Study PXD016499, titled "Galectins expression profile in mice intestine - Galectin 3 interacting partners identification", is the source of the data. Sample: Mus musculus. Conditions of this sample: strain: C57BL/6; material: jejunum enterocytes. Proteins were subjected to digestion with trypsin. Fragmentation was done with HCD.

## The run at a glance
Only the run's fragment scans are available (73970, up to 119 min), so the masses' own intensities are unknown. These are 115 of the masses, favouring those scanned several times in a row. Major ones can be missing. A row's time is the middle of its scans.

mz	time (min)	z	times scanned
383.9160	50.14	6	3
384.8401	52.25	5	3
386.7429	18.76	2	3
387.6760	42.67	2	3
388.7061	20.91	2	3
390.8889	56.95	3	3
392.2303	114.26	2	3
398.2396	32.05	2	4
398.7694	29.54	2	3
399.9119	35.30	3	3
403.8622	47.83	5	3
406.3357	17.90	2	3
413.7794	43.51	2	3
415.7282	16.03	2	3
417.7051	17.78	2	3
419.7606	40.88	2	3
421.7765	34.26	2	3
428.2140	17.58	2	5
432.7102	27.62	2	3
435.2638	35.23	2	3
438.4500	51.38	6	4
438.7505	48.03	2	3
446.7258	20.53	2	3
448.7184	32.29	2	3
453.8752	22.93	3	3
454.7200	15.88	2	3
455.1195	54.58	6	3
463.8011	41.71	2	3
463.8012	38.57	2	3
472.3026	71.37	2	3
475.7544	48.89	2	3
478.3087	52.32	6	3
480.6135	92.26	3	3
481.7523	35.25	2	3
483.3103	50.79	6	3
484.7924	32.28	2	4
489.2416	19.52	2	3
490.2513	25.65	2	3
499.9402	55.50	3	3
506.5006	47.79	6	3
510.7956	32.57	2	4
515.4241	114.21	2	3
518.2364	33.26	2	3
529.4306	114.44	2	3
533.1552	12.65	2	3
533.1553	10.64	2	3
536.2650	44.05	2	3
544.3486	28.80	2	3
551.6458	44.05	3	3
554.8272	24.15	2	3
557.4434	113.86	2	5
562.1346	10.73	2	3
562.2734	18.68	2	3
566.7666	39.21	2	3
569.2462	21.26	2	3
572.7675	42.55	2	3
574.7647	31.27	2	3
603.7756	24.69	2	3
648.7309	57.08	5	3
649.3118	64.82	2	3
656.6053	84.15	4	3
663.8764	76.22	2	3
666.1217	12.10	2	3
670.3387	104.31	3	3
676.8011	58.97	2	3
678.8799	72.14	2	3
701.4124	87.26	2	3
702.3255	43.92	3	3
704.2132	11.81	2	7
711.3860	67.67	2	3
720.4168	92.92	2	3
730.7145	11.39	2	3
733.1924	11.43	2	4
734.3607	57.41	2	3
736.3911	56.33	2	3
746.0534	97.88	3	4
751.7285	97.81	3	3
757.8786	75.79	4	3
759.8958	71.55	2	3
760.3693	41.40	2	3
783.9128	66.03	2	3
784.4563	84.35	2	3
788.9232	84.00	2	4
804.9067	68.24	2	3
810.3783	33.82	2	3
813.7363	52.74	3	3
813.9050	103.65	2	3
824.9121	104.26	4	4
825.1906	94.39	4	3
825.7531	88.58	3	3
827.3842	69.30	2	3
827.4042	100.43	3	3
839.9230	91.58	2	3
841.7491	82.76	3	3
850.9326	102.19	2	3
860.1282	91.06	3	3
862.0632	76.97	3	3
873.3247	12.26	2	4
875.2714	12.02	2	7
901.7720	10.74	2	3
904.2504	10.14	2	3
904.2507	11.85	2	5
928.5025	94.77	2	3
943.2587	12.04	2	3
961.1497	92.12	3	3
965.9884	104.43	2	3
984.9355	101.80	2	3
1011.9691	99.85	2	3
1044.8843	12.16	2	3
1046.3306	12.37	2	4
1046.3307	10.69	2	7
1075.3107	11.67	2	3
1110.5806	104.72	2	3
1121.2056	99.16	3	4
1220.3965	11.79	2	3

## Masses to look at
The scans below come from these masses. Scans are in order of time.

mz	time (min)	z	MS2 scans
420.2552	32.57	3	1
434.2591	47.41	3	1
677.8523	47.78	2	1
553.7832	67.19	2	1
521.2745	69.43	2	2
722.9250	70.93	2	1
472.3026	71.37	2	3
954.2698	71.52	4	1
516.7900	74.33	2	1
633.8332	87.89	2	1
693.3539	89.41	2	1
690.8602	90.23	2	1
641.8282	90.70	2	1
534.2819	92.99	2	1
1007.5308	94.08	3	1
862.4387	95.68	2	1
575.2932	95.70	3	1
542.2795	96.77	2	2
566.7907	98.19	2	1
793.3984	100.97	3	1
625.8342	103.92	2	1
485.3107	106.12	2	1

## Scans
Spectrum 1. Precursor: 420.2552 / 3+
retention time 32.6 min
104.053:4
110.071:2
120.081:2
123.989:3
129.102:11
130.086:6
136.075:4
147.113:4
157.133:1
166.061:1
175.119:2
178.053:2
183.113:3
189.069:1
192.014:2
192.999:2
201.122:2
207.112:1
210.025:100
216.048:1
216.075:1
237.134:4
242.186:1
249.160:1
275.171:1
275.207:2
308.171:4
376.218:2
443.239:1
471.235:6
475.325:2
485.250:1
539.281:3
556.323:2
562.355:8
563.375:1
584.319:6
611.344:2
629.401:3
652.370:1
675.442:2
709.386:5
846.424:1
Proposed peptide: VHAYIISSLKK (99%)
Fragment ions:
  110.071 immonium H
  129.102 y1-H2O
  130.086 y1-NH3
  136.075 immonium Y
  147.113 y1
  237.134 b2
  275.207 y2
  308.171 b3
  443.239 a4
  471.235 b4
  475.325 y4
  485.250 int HAYI
  556.323 a5
  562.355 y5
  584.319 b5
  675.442 y6

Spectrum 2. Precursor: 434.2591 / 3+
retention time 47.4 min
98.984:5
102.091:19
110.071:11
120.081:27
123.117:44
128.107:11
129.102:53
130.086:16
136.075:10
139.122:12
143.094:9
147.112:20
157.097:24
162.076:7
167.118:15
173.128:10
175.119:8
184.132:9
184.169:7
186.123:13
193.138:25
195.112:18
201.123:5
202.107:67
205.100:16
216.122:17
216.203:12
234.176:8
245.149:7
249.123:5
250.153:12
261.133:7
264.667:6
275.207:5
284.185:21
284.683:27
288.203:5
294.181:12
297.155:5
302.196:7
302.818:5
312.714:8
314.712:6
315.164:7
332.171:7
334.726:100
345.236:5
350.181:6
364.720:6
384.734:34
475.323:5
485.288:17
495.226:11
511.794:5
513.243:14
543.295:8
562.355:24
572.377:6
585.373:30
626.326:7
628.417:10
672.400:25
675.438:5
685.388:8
Compared with scan 1, this peptide measures about 42.01 Da heavier. Shared peaks include scan 1's y1, y2, y4, y5 and y6. Shifted by that mass: that scan's b3 to 350.181, b4 to 513.243, b5 to 626.326.
Proposed peptide: [Acetyl]-VHAYIISSLKK (70%)
Fragment ions:
  110.071 immonium H
  129.102 y1-H2O
  130.086 y1-NH3
  136.075 immonium Y
  147.112 y1
  261.133 b2-H2O
  275.207 y2
  332.171 b3-H2O
  350.181 b3
  475.323 y4
  513.243 b4
  562.355 y5
  626.326 b5
  675.438 y6

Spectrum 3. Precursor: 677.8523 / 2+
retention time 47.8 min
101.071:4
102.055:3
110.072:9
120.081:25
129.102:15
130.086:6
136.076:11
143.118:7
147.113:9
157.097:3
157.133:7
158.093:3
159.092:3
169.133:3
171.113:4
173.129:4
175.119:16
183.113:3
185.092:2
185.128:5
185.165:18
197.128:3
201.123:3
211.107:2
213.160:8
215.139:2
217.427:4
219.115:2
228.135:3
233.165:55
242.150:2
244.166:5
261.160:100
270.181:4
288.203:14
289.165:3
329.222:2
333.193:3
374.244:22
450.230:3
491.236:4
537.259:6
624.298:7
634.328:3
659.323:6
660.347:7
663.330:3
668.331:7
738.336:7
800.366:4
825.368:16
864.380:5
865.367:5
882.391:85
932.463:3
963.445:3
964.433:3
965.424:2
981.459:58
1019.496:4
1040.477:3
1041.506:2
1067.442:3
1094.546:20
Proposed peptide: LFIVGSNSSSSTR (99%)
Fragment ions:
  120.081 immonium F
  129.102 int VG-CO
  157.097 int VG
  158.093 y1-NH3
  175.119 y1
  185.165 int IV-CO
  213.160 int IV
  233.165 a2
  261.160 b2
  270.181 int IVG
  374.244 b3
  450.230 y4
  491.236 y10 2+
  537.259 y5
  624.298 y6
  738.336 y7
  825.368 y8
  864.380 y9-H2O
  865.367 y9-NH3
  882.391 y9
  963.445 y10-H2O
  964.433 y10-NH3
  981.459 y10
  1094.546 y11

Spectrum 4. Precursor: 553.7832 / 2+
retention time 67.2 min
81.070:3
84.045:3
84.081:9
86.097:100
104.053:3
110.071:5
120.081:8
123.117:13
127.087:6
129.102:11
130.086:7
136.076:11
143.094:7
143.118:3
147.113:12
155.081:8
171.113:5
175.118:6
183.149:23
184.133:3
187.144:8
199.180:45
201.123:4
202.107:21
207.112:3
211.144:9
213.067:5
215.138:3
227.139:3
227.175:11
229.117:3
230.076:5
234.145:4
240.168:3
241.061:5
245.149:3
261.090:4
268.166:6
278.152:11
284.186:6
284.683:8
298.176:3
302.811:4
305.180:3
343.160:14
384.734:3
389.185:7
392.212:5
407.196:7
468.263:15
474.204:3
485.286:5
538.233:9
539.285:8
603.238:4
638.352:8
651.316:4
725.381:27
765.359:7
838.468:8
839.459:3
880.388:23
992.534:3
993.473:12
Proposed peptide: ILDNLMEMK (99%)
Fragment ions:
  84.045 immonium E-H2O
  84.081 immonium K-NH3
  86.097 immonium L/I
  104.053 immonium M
  129.102 y1-H2O
  130.086 y1-NH3
  147.113 y1
  199.180 a2
  201.123 int LD-CO
  227.175 b2
  229.117 int LD
  230.076 int DN
  261.090 int ME
  278.152 y2
  343.160 int LDN
  389.185 y3-H2O
  407.196 y3
  538.233 y4
  651.316 y5
  765.359 y6
  880.388 y7
  993.473 y8
Looks chimeric with: LGPLSVFSASK (2+, m/z 553.32): b2 171.113, y2 234.145, b3 268.166, y3 305.180, y4 392.212, y6 638.352, y7 725.381, y8 838.468, y10 992.534

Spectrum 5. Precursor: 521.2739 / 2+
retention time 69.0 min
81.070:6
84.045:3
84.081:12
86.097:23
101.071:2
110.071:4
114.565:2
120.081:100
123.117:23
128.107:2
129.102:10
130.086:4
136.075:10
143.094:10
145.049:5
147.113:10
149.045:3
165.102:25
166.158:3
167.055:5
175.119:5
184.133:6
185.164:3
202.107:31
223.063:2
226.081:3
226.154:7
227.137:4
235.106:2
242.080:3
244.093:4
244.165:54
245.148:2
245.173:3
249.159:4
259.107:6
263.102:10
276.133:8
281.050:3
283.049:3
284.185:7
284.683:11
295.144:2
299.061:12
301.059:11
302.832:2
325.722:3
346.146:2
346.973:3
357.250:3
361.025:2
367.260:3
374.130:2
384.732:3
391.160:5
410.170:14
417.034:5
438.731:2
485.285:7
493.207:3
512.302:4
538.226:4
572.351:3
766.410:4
Proposed peptide: FQDFFIPK (99%)
Fragment ions:
  84.045 immonium Q-NH3
  84.081 immonium K-NH3
  86.097 immonium L/I
  101.071 immonium Q
  120.081 immonium F
  129.102 y1-H2O
  130.086 y1-NH3
  147.113 y1
  226.154 y2-H2O
  227.137 y2-NH3
  235.106 int DF-CO
  244.093 int QD
  244.165 y2
  259.107 b2-NH3
  263.102 int DF
  276.133 b2
  295.144 int FF
  357.250 y3
  374.130 b3-NH3
  391.160 b3
  410.170 int DFF
  438.731 y7-H2O 2+
  538.226 b4
  766.410 y6

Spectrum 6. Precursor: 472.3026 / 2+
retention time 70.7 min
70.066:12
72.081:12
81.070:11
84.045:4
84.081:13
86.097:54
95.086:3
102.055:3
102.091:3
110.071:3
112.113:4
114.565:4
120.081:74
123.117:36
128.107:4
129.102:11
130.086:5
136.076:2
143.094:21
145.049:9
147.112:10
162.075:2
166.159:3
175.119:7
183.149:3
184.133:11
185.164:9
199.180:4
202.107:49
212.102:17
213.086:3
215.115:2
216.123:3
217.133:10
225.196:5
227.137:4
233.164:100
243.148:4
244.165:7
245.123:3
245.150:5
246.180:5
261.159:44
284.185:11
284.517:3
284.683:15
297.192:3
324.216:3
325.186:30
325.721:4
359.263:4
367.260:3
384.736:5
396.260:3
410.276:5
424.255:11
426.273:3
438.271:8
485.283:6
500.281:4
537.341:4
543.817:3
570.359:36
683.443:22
Proposed peptide: FIIPNIVK (95%)
Fragment ions:
  70.066 immonium P
  72.081 immonium V
  84.081 immonium K-NH3
  86.097 immonium L/I
  120.081 immonium F
  129.102 y1-H2O
  130.086 y1-NH3
  147.112 y1
  212.102 int PN
  233.164 a2
  243.148 b2-H2O
  246.180 y2
  261.159 b2
  325.186 int IPN
  359.263 y3
  424.255 int PNIV
  438.271 int IIPN
  570.359 y5
  683.443 y6

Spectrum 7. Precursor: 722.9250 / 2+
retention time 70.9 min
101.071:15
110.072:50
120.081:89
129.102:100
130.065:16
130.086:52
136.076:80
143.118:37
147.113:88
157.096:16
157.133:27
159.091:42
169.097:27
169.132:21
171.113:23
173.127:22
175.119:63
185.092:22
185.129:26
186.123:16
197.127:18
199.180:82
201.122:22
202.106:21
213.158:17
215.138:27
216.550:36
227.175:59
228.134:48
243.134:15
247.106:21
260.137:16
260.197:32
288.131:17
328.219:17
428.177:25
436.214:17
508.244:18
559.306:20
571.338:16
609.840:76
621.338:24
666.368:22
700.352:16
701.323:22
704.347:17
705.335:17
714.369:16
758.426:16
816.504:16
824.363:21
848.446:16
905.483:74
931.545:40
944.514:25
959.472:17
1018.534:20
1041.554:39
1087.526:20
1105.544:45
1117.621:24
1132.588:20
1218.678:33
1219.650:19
Proposed peptide: LLTWDVKDTLIK (99%)
Fragment ions:
  129.102 y1-H2O
  130.086 y1-NH3
  147.113 y1
  159.091 immonium W
  199.180 a2
  227.175 b2
  260.197 y2
  328.219 b3
  571.338 y5-H2O
  609.840 y10 2+
  931.545 y8
  1117.621 y9
  1218.678 y10

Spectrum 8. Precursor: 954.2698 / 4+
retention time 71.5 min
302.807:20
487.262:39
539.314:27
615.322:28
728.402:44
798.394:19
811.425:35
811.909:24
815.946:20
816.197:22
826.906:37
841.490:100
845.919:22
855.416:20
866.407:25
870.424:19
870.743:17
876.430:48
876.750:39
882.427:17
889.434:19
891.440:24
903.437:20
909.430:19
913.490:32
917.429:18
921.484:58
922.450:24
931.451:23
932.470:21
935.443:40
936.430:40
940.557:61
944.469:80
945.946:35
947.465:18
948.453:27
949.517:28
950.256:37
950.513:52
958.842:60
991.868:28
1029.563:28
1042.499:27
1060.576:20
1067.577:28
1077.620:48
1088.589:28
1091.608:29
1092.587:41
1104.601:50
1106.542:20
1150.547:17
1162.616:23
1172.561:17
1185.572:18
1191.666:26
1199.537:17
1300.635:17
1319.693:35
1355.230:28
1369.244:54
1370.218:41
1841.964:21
Proposed peptide: LQVVDRPLPVRGGNVGINSFGFGGSNVHVILQPNTR (90%)
Fragment ions:
  487.262 y4
  539.314 y9 2+
  615.322 y5
  728.402 y6
  811.425 y15-NH3 2+
  841.490 y7
  940.557 y8
  958.842 b28 3+
  991.868 b29 3+
  1029.563 b30 3+
  1060.576 y9-NH3
  1077.620 y9
  1088.589 b21 2+
  1319.693 b26 2+
  1369.244 b27 2+
  1841.964 y35-H2O 2+

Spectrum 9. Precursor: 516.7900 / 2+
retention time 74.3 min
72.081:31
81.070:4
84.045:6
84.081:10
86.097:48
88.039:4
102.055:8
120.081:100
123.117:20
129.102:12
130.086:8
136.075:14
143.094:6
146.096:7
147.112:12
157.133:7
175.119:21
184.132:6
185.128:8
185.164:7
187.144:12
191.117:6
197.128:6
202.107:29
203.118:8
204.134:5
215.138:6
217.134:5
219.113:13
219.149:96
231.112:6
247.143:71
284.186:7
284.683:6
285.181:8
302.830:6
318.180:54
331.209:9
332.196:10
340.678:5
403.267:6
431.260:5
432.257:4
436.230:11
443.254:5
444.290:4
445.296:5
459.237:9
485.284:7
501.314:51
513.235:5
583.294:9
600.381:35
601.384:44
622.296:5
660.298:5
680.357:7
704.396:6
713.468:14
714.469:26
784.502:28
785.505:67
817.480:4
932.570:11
Proposed peptide: unassigned

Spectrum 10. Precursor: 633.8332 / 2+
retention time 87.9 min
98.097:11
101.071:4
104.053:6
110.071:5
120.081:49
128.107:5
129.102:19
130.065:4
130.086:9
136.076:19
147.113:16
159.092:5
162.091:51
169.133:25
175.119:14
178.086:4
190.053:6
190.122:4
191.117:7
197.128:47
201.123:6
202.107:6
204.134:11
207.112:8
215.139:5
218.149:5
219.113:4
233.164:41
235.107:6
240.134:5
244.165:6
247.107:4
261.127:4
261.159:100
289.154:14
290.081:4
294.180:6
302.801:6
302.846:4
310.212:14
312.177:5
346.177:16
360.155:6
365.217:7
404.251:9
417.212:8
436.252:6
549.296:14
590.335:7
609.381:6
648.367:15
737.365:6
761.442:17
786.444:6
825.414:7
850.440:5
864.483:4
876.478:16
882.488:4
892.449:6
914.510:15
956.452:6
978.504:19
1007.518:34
Proposed peptide: [Delta:H(2)C(2)]-VYGALM[Oxidation]WSLGK (85%)
Fragment ions:
  98.097 a1
  104.053 immonium M
  129.102 y1-H2O
  130.086 y1-NH3
  136.076 immonium Y
  147.113 y1
  159.092 immonium W
  204.134 y2
  261.159 a2
  289.154 b2
  346.177 b3
  404.251 y4
  417.212 b4
  590.335 y5
  737.365 y6
  850.440 y7
  914.510 y9-CH4SO
  978.504 y9

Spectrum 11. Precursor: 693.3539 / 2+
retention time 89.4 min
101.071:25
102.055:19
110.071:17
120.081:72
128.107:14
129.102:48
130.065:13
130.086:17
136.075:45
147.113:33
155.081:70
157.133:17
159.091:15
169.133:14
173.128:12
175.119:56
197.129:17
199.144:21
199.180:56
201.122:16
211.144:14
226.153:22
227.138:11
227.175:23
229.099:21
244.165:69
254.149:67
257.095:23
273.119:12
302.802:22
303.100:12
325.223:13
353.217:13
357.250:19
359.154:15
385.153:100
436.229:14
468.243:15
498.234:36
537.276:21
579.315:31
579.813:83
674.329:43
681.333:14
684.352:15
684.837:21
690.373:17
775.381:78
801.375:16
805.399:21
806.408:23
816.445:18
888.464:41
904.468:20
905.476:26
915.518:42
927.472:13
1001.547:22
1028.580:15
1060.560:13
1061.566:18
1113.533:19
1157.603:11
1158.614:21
Proposed peptide: C[Pyro-carbamidomethyl]LQLLTHTFNR (75%)
Fragment ions:
  101.071 immonium Q
  110.071 immonium H
  120.081 immonium F
  175.119 y1
  229.099 a2
  257.095 b2
  385.153 b3
  436.229 y3
  498.234 b4
  537.276 y4
  674.329 y5
  684.352 parent-H2O 2+
  684.837 parent-NH3 2+
  775.381 y6
  888.464 y7
  1001.547 y8

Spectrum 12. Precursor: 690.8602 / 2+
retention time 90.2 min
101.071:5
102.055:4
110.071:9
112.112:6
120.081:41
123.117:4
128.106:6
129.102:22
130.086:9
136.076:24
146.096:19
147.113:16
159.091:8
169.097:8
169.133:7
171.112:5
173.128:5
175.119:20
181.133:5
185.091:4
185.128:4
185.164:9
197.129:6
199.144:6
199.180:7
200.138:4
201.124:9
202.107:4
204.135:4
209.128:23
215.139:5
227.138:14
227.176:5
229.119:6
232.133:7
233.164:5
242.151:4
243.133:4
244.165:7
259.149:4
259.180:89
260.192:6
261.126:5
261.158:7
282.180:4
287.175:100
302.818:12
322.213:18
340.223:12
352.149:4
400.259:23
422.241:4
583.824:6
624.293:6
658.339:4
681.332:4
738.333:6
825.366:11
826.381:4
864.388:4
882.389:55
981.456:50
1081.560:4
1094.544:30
Relative to scan 3, the neutral mass is about 26.02 Da heavier. The peaks in common include scan 3's y1, y6, y7, y8, y9, y10 and y11. Shifted by that mass: scan 3's b2 to 287.175, b3 to 400.259.
Proposed peptide: [Delta:H(2)C(2)]-LFIVGSNSSSSTR (80%)
Fragment ions:
  112.112 a1
  120.081 immonium F
  175.119 y1
  233.164 int FI-CO
  259.180 a2
  261.158 int FI
  287.175 b2
  400.259 b3
  624.293 y6
  738.333 y7
  825.366 y8
  864.388 y9-H2O
  882.389 y9
  981.456 y10
  1094.544 y11

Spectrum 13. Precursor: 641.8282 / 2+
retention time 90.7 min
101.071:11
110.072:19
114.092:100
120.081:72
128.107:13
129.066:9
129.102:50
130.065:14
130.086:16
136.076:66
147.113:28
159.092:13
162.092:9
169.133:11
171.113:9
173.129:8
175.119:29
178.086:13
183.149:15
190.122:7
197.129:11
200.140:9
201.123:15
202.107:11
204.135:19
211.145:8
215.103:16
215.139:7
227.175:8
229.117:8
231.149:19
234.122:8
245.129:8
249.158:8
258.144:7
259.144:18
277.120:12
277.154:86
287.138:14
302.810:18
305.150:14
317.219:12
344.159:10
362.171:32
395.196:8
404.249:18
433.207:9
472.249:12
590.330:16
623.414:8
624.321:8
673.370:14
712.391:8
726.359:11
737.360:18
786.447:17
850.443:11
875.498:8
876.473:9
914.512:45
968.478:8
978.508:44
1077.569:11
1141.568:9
Compared with scan 10, this peptide measures about 15.99 Da heavier. Recurring here: that scan's y1, y2, y4, y5, y6, y7 and y9. Shifted by that mass: that scan's b2 to 305.150, b3 to 362.171, b4 to 433.207.
Proposed peptide: [Acetyl]-VYGALM[Oxidation]WSLGK (85%)
Fragment ions:
  101.071 int GA-CO
  114.092 a1
  129.066 int GA
  129.102 y1-H2O
  130.086 y1-NH3
  136.076 immonium Y
  147.113 y1
  159.092 immonium W
  171.113 int LG
  173.129 int SL-CO
  201.123 int SL
  204.135 y2
  258.144 int SLG
  277.154 a2
  287.138 b2-H2O
  305.150 b2
  317.219 y3
  344.159 b3-H2O
  362.171 b3
  404.249 y4
  433.207 b4
  590.330 y5
  673.370 y6-CH4SO
  737.360 y6
  786.447 y7-CH4SO
  850.443 y7
  914.512 y9-CH4SO
  978.508 y9
  1077.569 y10-CH4SO
  1141.568 y10

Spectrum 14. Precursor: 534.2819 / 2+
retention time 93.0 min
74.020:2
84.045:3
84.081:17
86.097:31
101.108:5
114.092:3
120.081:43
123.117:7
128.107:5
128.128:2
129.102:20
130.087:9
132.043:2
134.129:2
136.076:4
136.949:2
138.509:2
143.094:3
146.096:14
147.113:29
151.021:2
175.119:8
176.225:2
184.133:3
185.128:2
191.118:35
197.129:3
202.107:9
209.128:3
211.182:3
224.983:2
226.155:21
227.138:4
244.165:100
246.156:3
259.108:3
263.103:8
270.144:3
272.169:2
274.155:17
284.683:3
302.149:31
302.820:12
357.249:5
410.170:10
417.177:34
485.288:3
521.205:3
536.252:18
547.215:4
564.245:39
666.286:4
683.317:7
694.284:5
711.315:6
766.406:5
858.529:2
Against scan 5, the neutral mass is about 26.02 Da heavier. The peaks in common include that scan's y1, y2, y3 and y6. Moved by the same mass: scan 5's b2 to 302.149, b3 to 417.177, b4 to 564.245.
Proposed peptide: [Delta:H(2)C(2)]-FQDFFIPK (90%)
Fragment ions:
  84.045 immonium Q-NH3
  84.081 immonium K-NH3
  86.097 immonium L/I
  101.108 immonium K
  120.081 immonium F
  129.102 y1-H2O
  130.087 y1-NH3
  146.096 a1
  147.113 y1
  226.155 y2-H2O
  227.138 y2-NH3
  244.165 y2
  263.103 int DF
  274.155 a2
  302.149 b2
  357.249 y3
  410.170 int DFF
  417.177 b3
  536.252 a4
  547.215 b4-NH3
  564.245 b4
  683.317 a5
  694.284 b5-NH3
  711.315 b5
  766.406 y6

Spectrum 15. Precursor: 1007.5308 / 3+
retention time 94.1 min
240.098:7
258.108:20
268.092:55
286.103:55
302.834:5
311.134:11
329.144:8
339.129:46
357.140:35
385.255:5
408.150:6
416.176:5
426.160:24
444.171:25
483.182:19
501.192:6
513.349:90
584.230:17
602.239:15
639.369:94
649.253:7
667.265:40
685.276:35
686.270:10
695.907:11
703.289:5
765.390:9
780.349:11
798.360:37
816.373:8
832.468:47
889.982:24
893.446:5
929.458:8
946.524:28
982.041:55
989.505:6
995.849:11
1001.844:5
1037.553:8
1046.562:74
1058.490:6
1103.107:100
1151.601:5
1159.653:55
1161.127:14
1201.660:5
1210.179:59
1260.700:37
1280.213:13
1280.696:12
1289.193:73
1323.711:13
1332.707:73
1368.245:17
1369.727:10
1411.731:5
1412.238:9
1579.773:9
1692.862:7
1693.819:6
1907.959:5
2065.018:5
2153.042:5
Proposed peptide: [Delta:H(2)C(2)]-DGSASGTTLLEALDC[Carbamidomethyl]ILPPTRPTDKPLR (90%)
Fragment ions:
  258.108 a3
  268.092 b3-H2O
  286.103 b3
  329.144 a4
  339.129 b4-H2O
  357.140 b4
  385.255 y3
  416.176 a5
  426.160 b5-H2O
  444.171 b5
  483.182 b6-H2O
  501.192 b6
  513.349 y4
  584.230 b7-H2O
  602.239 b7
  639.369 y11 2+
  685.276 b8-H2O
  695.907 y12 2+
  703.289 b8
  798.360 b9-H2O
  816.373 b9
  832.468 y14 2+
  889.982 y15 2+
  929.458 b10
  946.524 y16 2+
  982.041 y17 2+
  1001.844 parent-NH3 3+
  1037.553 y18-H2O 2+
  1046.562 y18 2+
  1058.490 b11
  1103.107 y19 2+
  1159.653 y20 2+
  1201.660 y21-NH3 2+
  1210.179 y21 2+
  1260.700 y22 2+
  1280.213 y23-H2O 2+
  1280.696 y23-NH3 2+
  1289.193 y23 2+
  1323.711 y24-H2O 2+
  1332.707 y24 2+
  1368.245 y25 2+

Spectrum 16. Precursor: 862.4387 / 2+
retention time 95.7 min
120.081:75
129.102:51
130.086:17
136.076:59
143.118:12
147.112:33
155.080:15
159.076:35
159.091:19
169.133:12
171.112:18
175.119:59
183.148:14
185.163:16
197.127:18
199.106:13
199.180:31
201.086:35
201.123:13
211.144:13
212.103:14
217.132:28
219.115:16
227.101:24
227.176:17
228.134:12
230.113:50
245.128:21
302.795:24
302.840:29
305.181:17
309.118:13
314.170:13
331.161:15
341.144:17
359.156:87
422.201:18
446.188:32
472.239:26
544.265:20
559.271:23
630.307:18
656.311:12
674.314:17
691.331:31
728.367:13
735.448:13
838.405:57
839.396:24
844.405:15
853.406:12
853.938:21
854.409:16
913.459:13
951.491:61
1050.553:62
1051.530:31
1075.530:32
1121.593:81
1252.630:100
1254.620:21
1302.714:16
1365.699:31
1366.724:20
Proposed peptide: SAAEIMAVLFFHTMR (99%)
Fragment ions:
  120.081 immonium F
  143.118 int AV-CO
  159.076 b2
  171.112 int AV
  175.119 y1
  201.086 int AE
  212.103 b3-H2O
  230.113 b3
  314.170 int AEI
  331.161 a4
  341.144 b4-H2O
  359.156 b4
  472.239 b5
  544.265 y4
  656.311 b7-H2O
  674.314 b7
  691.331 y5
  838.405 y6
  951.491 y7
  1050.553 y8
  1121.593 y9
  1252.630 y10

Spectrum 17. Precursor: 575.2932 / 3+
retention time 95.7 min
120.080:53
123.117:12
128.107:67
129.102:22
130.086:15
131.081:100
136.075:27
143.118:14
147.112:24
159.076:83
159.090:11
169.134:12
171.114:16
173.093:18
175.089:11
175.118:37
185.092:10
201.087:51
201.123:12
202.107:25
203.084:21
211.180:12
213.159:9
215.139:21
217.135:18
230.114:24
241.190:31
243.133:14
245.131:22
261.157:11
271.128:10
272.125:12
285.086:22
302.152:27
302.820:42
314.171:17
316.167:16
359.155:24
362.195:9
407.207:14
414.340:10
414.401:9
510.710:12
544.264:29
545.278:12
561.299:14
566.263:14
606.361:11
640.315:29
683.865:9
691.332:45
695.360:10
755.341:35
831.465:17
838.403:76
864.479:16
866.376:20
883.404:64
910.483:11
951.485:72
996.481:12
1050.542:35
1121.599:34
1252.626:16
Same neutral mass as scan 16, in a different charge state and at about the same time. The peaks in common include that scan's b4, y1, y4, y5, y6, y7, y9 and y10.
Proposed peptide: SAAEIMAVLFFHTMR (99%)
Fragment ions:
  120.080 immonium F
  131.081 a2
  143.118 int AV-CO
  159.076 b2
  171.114 int AV
  173.093 int AE-CO
  175.089 int MA-CO
  175.118 y1
  201.087 int AE
  203.084 int MA
  213.159 int VL
  215.139 int EI-CO
  217.135 int IM-CO
  230.114 b3
  243.133 int EI
  245.131 int IM
  261.157 int LF
  272.125 int AAE
  302.152 int MAV
  314.171 int AEI
  316.167 int IMA
  359.155 b4
  407.207 y3
  544.264 y4
  561.299 y9 2+
  691.332 y5
  838.403 y6
  951.485 y7
  1121.599 y9
  1252.626 y10

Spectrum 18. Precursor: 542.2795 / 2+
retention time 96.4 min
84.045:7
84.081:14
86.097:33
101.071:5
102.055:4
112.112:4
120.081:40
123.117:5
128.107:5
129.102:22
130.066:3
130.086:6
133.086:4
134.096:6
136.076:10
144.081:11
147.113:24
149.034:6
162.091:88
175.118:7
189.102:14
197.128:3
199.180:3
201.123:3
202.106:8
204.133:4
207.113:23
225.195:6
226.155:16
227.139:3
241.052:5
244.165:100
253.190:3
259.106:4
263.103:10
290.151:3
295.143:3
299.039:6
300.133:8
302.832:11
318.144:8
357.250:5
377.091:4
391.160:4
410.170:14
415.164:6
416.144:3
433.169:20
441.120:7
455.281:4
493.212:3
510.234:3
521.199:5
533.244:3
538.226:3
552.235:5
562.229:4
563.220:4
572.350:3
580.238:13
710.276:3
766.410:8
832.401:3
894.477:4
Relative to scan 5, this peptide measures about 42.01 Da heavier. Shared peaks include that scan's y1, y2, y3 and y6. Shifted by that mass: scan 5's b2 to 318.144, b3 to 433.169, b4 to 580.238.
Proposed peptide: [Acetyl]-FQDFFIPK (90%)
Fragment ions:
  84.045 immonium Q-NH3
  84.081 immonium K-NH3
  86.097 immonium L/I
  101.071 immonium Q
  120.081 immonium F
  129.102 y1-H2O
  130.086 y1-NH3
  147.113 y1
  162.091 a1
  226.155 y2-H2O
  227.139 y2-NH3
  244.165 y2
  263.103 int DF
  290.151 a2
  295.143 int FF
  300.133 b2-H2O
  318.144 b2
  357.250 y3
  391.160 int QDF
  410.170 int DFF
  415.164 b3-H2O
  416.144 b3-NH3
  433.169 b3
  538.226 int QDFF
  562.229 b4-H2O
  563.220 b4-NH3
  580.238 b4
  710.276 b5-NH3
  766.410 y6
  894.477 y7

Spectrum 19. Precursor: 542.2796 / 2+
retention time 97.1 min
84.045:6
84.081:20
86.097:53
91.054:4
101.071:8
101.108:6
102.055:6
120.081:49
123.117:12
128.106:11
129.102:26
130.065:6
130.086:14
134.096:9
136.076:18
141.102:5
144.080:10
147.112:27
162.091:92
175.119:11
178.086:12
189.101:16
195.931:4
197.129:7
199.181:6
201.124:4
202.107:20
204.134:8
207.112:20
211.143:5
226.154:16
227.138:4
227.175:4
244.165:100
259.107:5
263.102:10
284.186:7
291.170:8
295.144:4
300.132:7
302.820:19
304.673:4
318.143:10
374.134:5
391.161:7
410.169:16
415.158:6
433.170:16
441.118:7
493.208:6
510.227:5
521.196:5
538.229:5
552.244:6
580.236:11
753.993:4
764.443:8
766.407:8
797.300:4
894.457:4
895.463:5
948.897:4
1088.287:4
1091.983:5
Same precursor as scan 18. Shared peaks include that scan's b2, b3, b4, y1, y2, y6 and y7.
Proposed peptide: [Acetyl]-FQDFFIPK (90%)
Fragment ions:
  84.045 immonium Q-NH3
  84.081 immonium K-NH3
  86.097 immonium L/I
  101.071 immonium Q
  101.108 immonium K
  120.081 immonium F
  129.102 y1-H2O
  130.086 y1-NH3
  147.112 y1
  162.091 a1
  211.143 int IP
  226.154 y2-H2O
  227.138 y2-NH3
  244.165 y2
  263.102 int DF
  295.144 int FF
  300.132 b2-H2O
  318.143 b2
  391.161 int QDF
  410.169 int DFF
  415.158 b3-H2O
  433.170 b3
  538.229 int QDFF
  552.244 a4
  580.236 b4
  766.407 y6
  894.457 y7
  895.463 y7 M+1

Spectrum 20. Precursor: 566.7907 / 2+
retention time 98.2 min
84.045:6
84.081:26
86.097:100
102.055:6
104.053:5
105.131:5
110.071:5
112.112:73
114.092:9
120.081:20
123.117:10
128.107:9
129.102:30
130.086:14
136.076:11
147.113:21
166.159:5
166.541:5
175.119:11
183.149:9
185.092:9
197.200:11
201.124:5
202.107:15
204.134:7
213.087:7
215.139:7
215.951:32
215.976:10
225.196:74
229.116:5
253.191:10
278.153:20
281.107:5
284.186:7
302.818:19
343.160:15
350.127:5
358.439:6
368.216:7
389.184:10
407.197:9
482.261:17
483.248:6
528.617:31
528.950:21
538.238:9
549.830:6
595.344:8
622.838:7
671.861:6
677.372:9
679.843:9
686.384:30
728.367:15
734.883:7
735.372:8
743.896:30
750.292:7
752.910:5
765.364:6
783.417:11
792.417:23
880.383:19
Compared with scan 4, this peptide measures about 26.02 Da heavier. The peaks in common include scan 4's y1, y2, y3, y4, y6 and y7. Shifted by that mass: that scan's b2 to 253.191.
Proposed peptide: [Delta:H(2)C(2)]-ILDNLMEMK (90%)
Fragment ions:
  84.045 immonium E-H2O
  84.081 immonium K-NH3
  86.097 immonium L/I
  102.055 immonium E
  104.053 immonium M
  112.112 a1
  129.102 y1-H2O
  130.086 y1-NH3
  147.113 y1
  201.124 int LD-CO
  225.196 a2
  229.116 int LD
  253.191 b2
  278.153 y2
  343.160 int LDN
  368.216 b3
  389.184 y3-H2O
  407.197 y3
  482.261 b4
  538.238 y4
  595.344 b5
  765.364 y6
  880.383 y7

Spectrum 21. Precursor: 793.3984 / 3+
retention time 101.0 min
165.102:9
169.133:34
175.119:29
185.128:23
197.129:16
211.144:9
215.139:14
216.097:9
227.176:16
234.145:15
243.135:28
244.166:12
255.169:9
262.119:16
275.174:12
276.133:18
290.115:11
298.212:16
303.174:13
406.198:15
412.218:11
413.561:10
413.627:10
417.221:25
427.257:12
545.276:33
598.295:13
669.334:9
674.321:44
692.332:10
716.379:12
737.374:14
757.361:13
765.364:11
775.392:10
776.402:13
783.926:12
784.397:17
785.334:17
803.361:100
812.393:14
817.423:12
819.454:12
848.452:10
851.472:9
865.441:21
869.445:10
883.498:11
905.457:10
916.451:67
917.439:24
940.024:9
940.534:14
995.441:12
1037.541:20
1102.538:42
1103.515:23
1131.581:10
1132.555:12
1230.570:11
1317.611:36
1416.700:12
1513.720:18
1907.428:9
Proposed peptide: ALLEYFQPVSQWLEEQNQR (99%)
Fragment ions:
  169.133 int PV-CO
  175.119 y1
  185.128 b2
  197.129 int PV
  215.139 int LE-CO
  216.097 int SQ
  227.176 int LL
  243.135 int LE
  276.133 int FQ
  298.212 b3
  303.174 y2
  406.198 int LEY
  412.218 int QPVS
  417.221 y3
  427.257 b4
  545.276 y4
  598.295 int PVSQW
  674.321 y5
  737.374 b6
  757.361 y12 2+
  803.361 y6
  812.393 y13-H2O 2+
  865.441 b7
  916.451 y7
  1102.538 y8
  1131.581 b10-NH3
  1230.570 y9
  1317.611 y10
  1416.700 y11
  1513.720 y12

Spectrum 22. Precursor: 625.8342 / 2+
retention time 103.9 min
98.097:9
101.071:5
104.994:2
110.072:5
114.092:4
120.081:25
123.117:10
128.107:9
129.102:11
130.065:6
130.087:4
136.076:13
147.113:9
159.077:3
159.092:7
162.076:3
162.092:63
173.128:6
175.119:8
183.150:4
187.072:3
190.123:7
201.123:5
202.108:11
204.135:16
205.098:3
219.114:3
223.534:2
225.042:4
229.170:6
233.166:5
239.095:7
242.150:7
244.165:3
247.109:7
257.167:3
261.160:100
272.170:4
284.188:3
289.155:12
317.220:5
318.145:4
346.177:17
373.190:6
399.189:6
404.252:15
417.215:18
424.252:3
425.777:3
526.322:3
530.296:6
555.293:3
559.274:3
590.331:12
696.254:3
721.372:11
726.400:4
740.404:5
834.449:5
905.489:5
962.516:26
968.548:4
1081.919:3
Relative to scan 10, the neutral mass is about 16.00 Da lighter. Recurring here: that scan's b2, b3, b4, y1, y2, y4 and y5. Shifted by that mass: that scan's y6 to 721.372, y7 to 834.449, y9 to 962.516.
Proposed peptide: [Delta:H(2)C(2)]-VYGALMWSLGK (90%)
Fragment ions:
  98.097 a1
  129.102 y1-H2O
  130.087 y1-NH3
  136.076 immonium Y
  147.113 y1
  159.092 immonium W
  173.128 int SL-CO
  201.123 int SL
  204.135 y2
  242.150 int GAL
  261.160 a2
  289.155 b2
  317.220 y3
  346.177 b3
  373.190 int GALM
  404.252 y4
  417.215 b4
  530.296 b5
  590.331 y5
  721.372 y6
  834.449 y7
  905.489 y8
  962.516 y9

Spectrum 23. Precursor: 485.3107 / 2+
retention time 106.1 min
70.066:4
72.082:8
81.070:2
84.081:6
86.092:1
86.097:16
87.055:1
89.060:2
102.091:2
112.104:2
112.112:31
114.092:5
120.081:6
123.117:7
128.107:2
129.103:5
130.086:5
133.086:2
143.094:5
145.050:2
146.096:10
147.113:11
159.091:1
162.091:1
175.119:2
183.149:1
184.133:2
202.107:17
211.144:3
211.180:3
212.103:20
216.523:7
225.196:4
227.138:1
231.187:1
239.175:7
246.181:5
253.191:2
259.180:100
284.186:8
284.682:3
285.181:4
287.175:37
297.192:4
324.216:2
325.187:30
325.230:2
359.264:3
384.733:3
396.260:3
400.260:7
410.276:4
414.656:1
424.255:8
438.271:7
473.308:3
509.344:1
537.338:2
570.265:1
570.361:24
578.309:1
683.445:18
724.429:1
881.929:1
Compared with scan 6, this peptide measures about 26.02 Da heavier. The peaks in common include scan 6's y1, y2, y3, y5 and y6. Shifted by that mass: that scan's b2 to 287.175.
Proposed peptide: [Delta:H(2)C(2)]-FIIPNIVK (75%)
Fragment ions:
  70.066 immonium P
  72.082 immonium V
  84.081 immonium K-NH3
  86.097 immonium L/I
  87.055 immonium N
  120.081 immonium F
  129.103 y1-H2O
  130.086 y1-NH3
  146.096 a1
  147.113 y1
  183.149 int IP-CO
  211.144 int IP
  212.103 int PN
  246.181 y2
  259.180 a2
  287.175 b2
  325.187 int IPN
  359.264 y3
  400.260 b3
  424.255 int PNIV
  438.271 int IIPN
  473.308 y4
  570.361 y5
  683.445 y6

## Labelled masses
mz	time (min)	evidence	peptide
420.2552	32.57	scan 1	VHAYIISSLKK
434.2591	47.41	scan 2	[Acetyl]-VHAYIISSLKK (uncertain)
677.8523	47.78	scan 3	LFIVGSNSSSSTR
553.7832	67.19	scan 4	ILDNLMEMK
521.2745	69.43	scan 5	FQDFFIPK
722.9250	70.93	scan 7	LLTWDVKDTLIK
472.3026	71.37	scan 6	FIIPNIVK
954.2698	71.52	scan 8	LQVVDRPLPVRGGNVGINSFGFGGSNVHVILQPNTR
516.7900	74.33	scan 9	not assigned
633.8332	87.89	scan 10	[Delta:H(2)C(2)]-VYGALM[Oxidation]WSLGK
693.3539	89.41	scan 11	C[Pyro-carbamidomethyl]LQLLTHTFNR (uncertain)
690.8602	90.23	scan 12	[Delta:H(2)C(2)]-LFIVGSNSSSSTR (uncertain)
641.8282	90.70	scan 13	[Acetyl]-VYGALM[Oxidation]WSLGK
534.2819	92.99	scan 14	[Delta:H(2)C(2)]-FQDFFIPK
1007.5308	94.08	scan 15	[Delta:H(2)C(2)]-DGSASGTTLLEALDC[Carbamidomethyl]ILPPTRPTDKPLR
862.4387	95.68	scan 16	SAAEIMAVLFFHTMR
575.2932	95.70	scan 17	SAAEIMAVLFFHTMR
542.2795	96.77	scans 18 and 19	[Acetyl]-FQDFFIPK
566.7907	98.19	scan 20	[Delta:H(2)C(2)]-ILDNLMEMK
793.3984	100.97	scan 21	ALLEYFQPVSQWLEEQNQR
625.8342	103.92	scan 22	[Delta:H(2)C(2)]-VYGALMWSLGK
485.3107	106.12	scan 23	[Delta:H(2)C(2)]-FIIPNIVK (uncertain)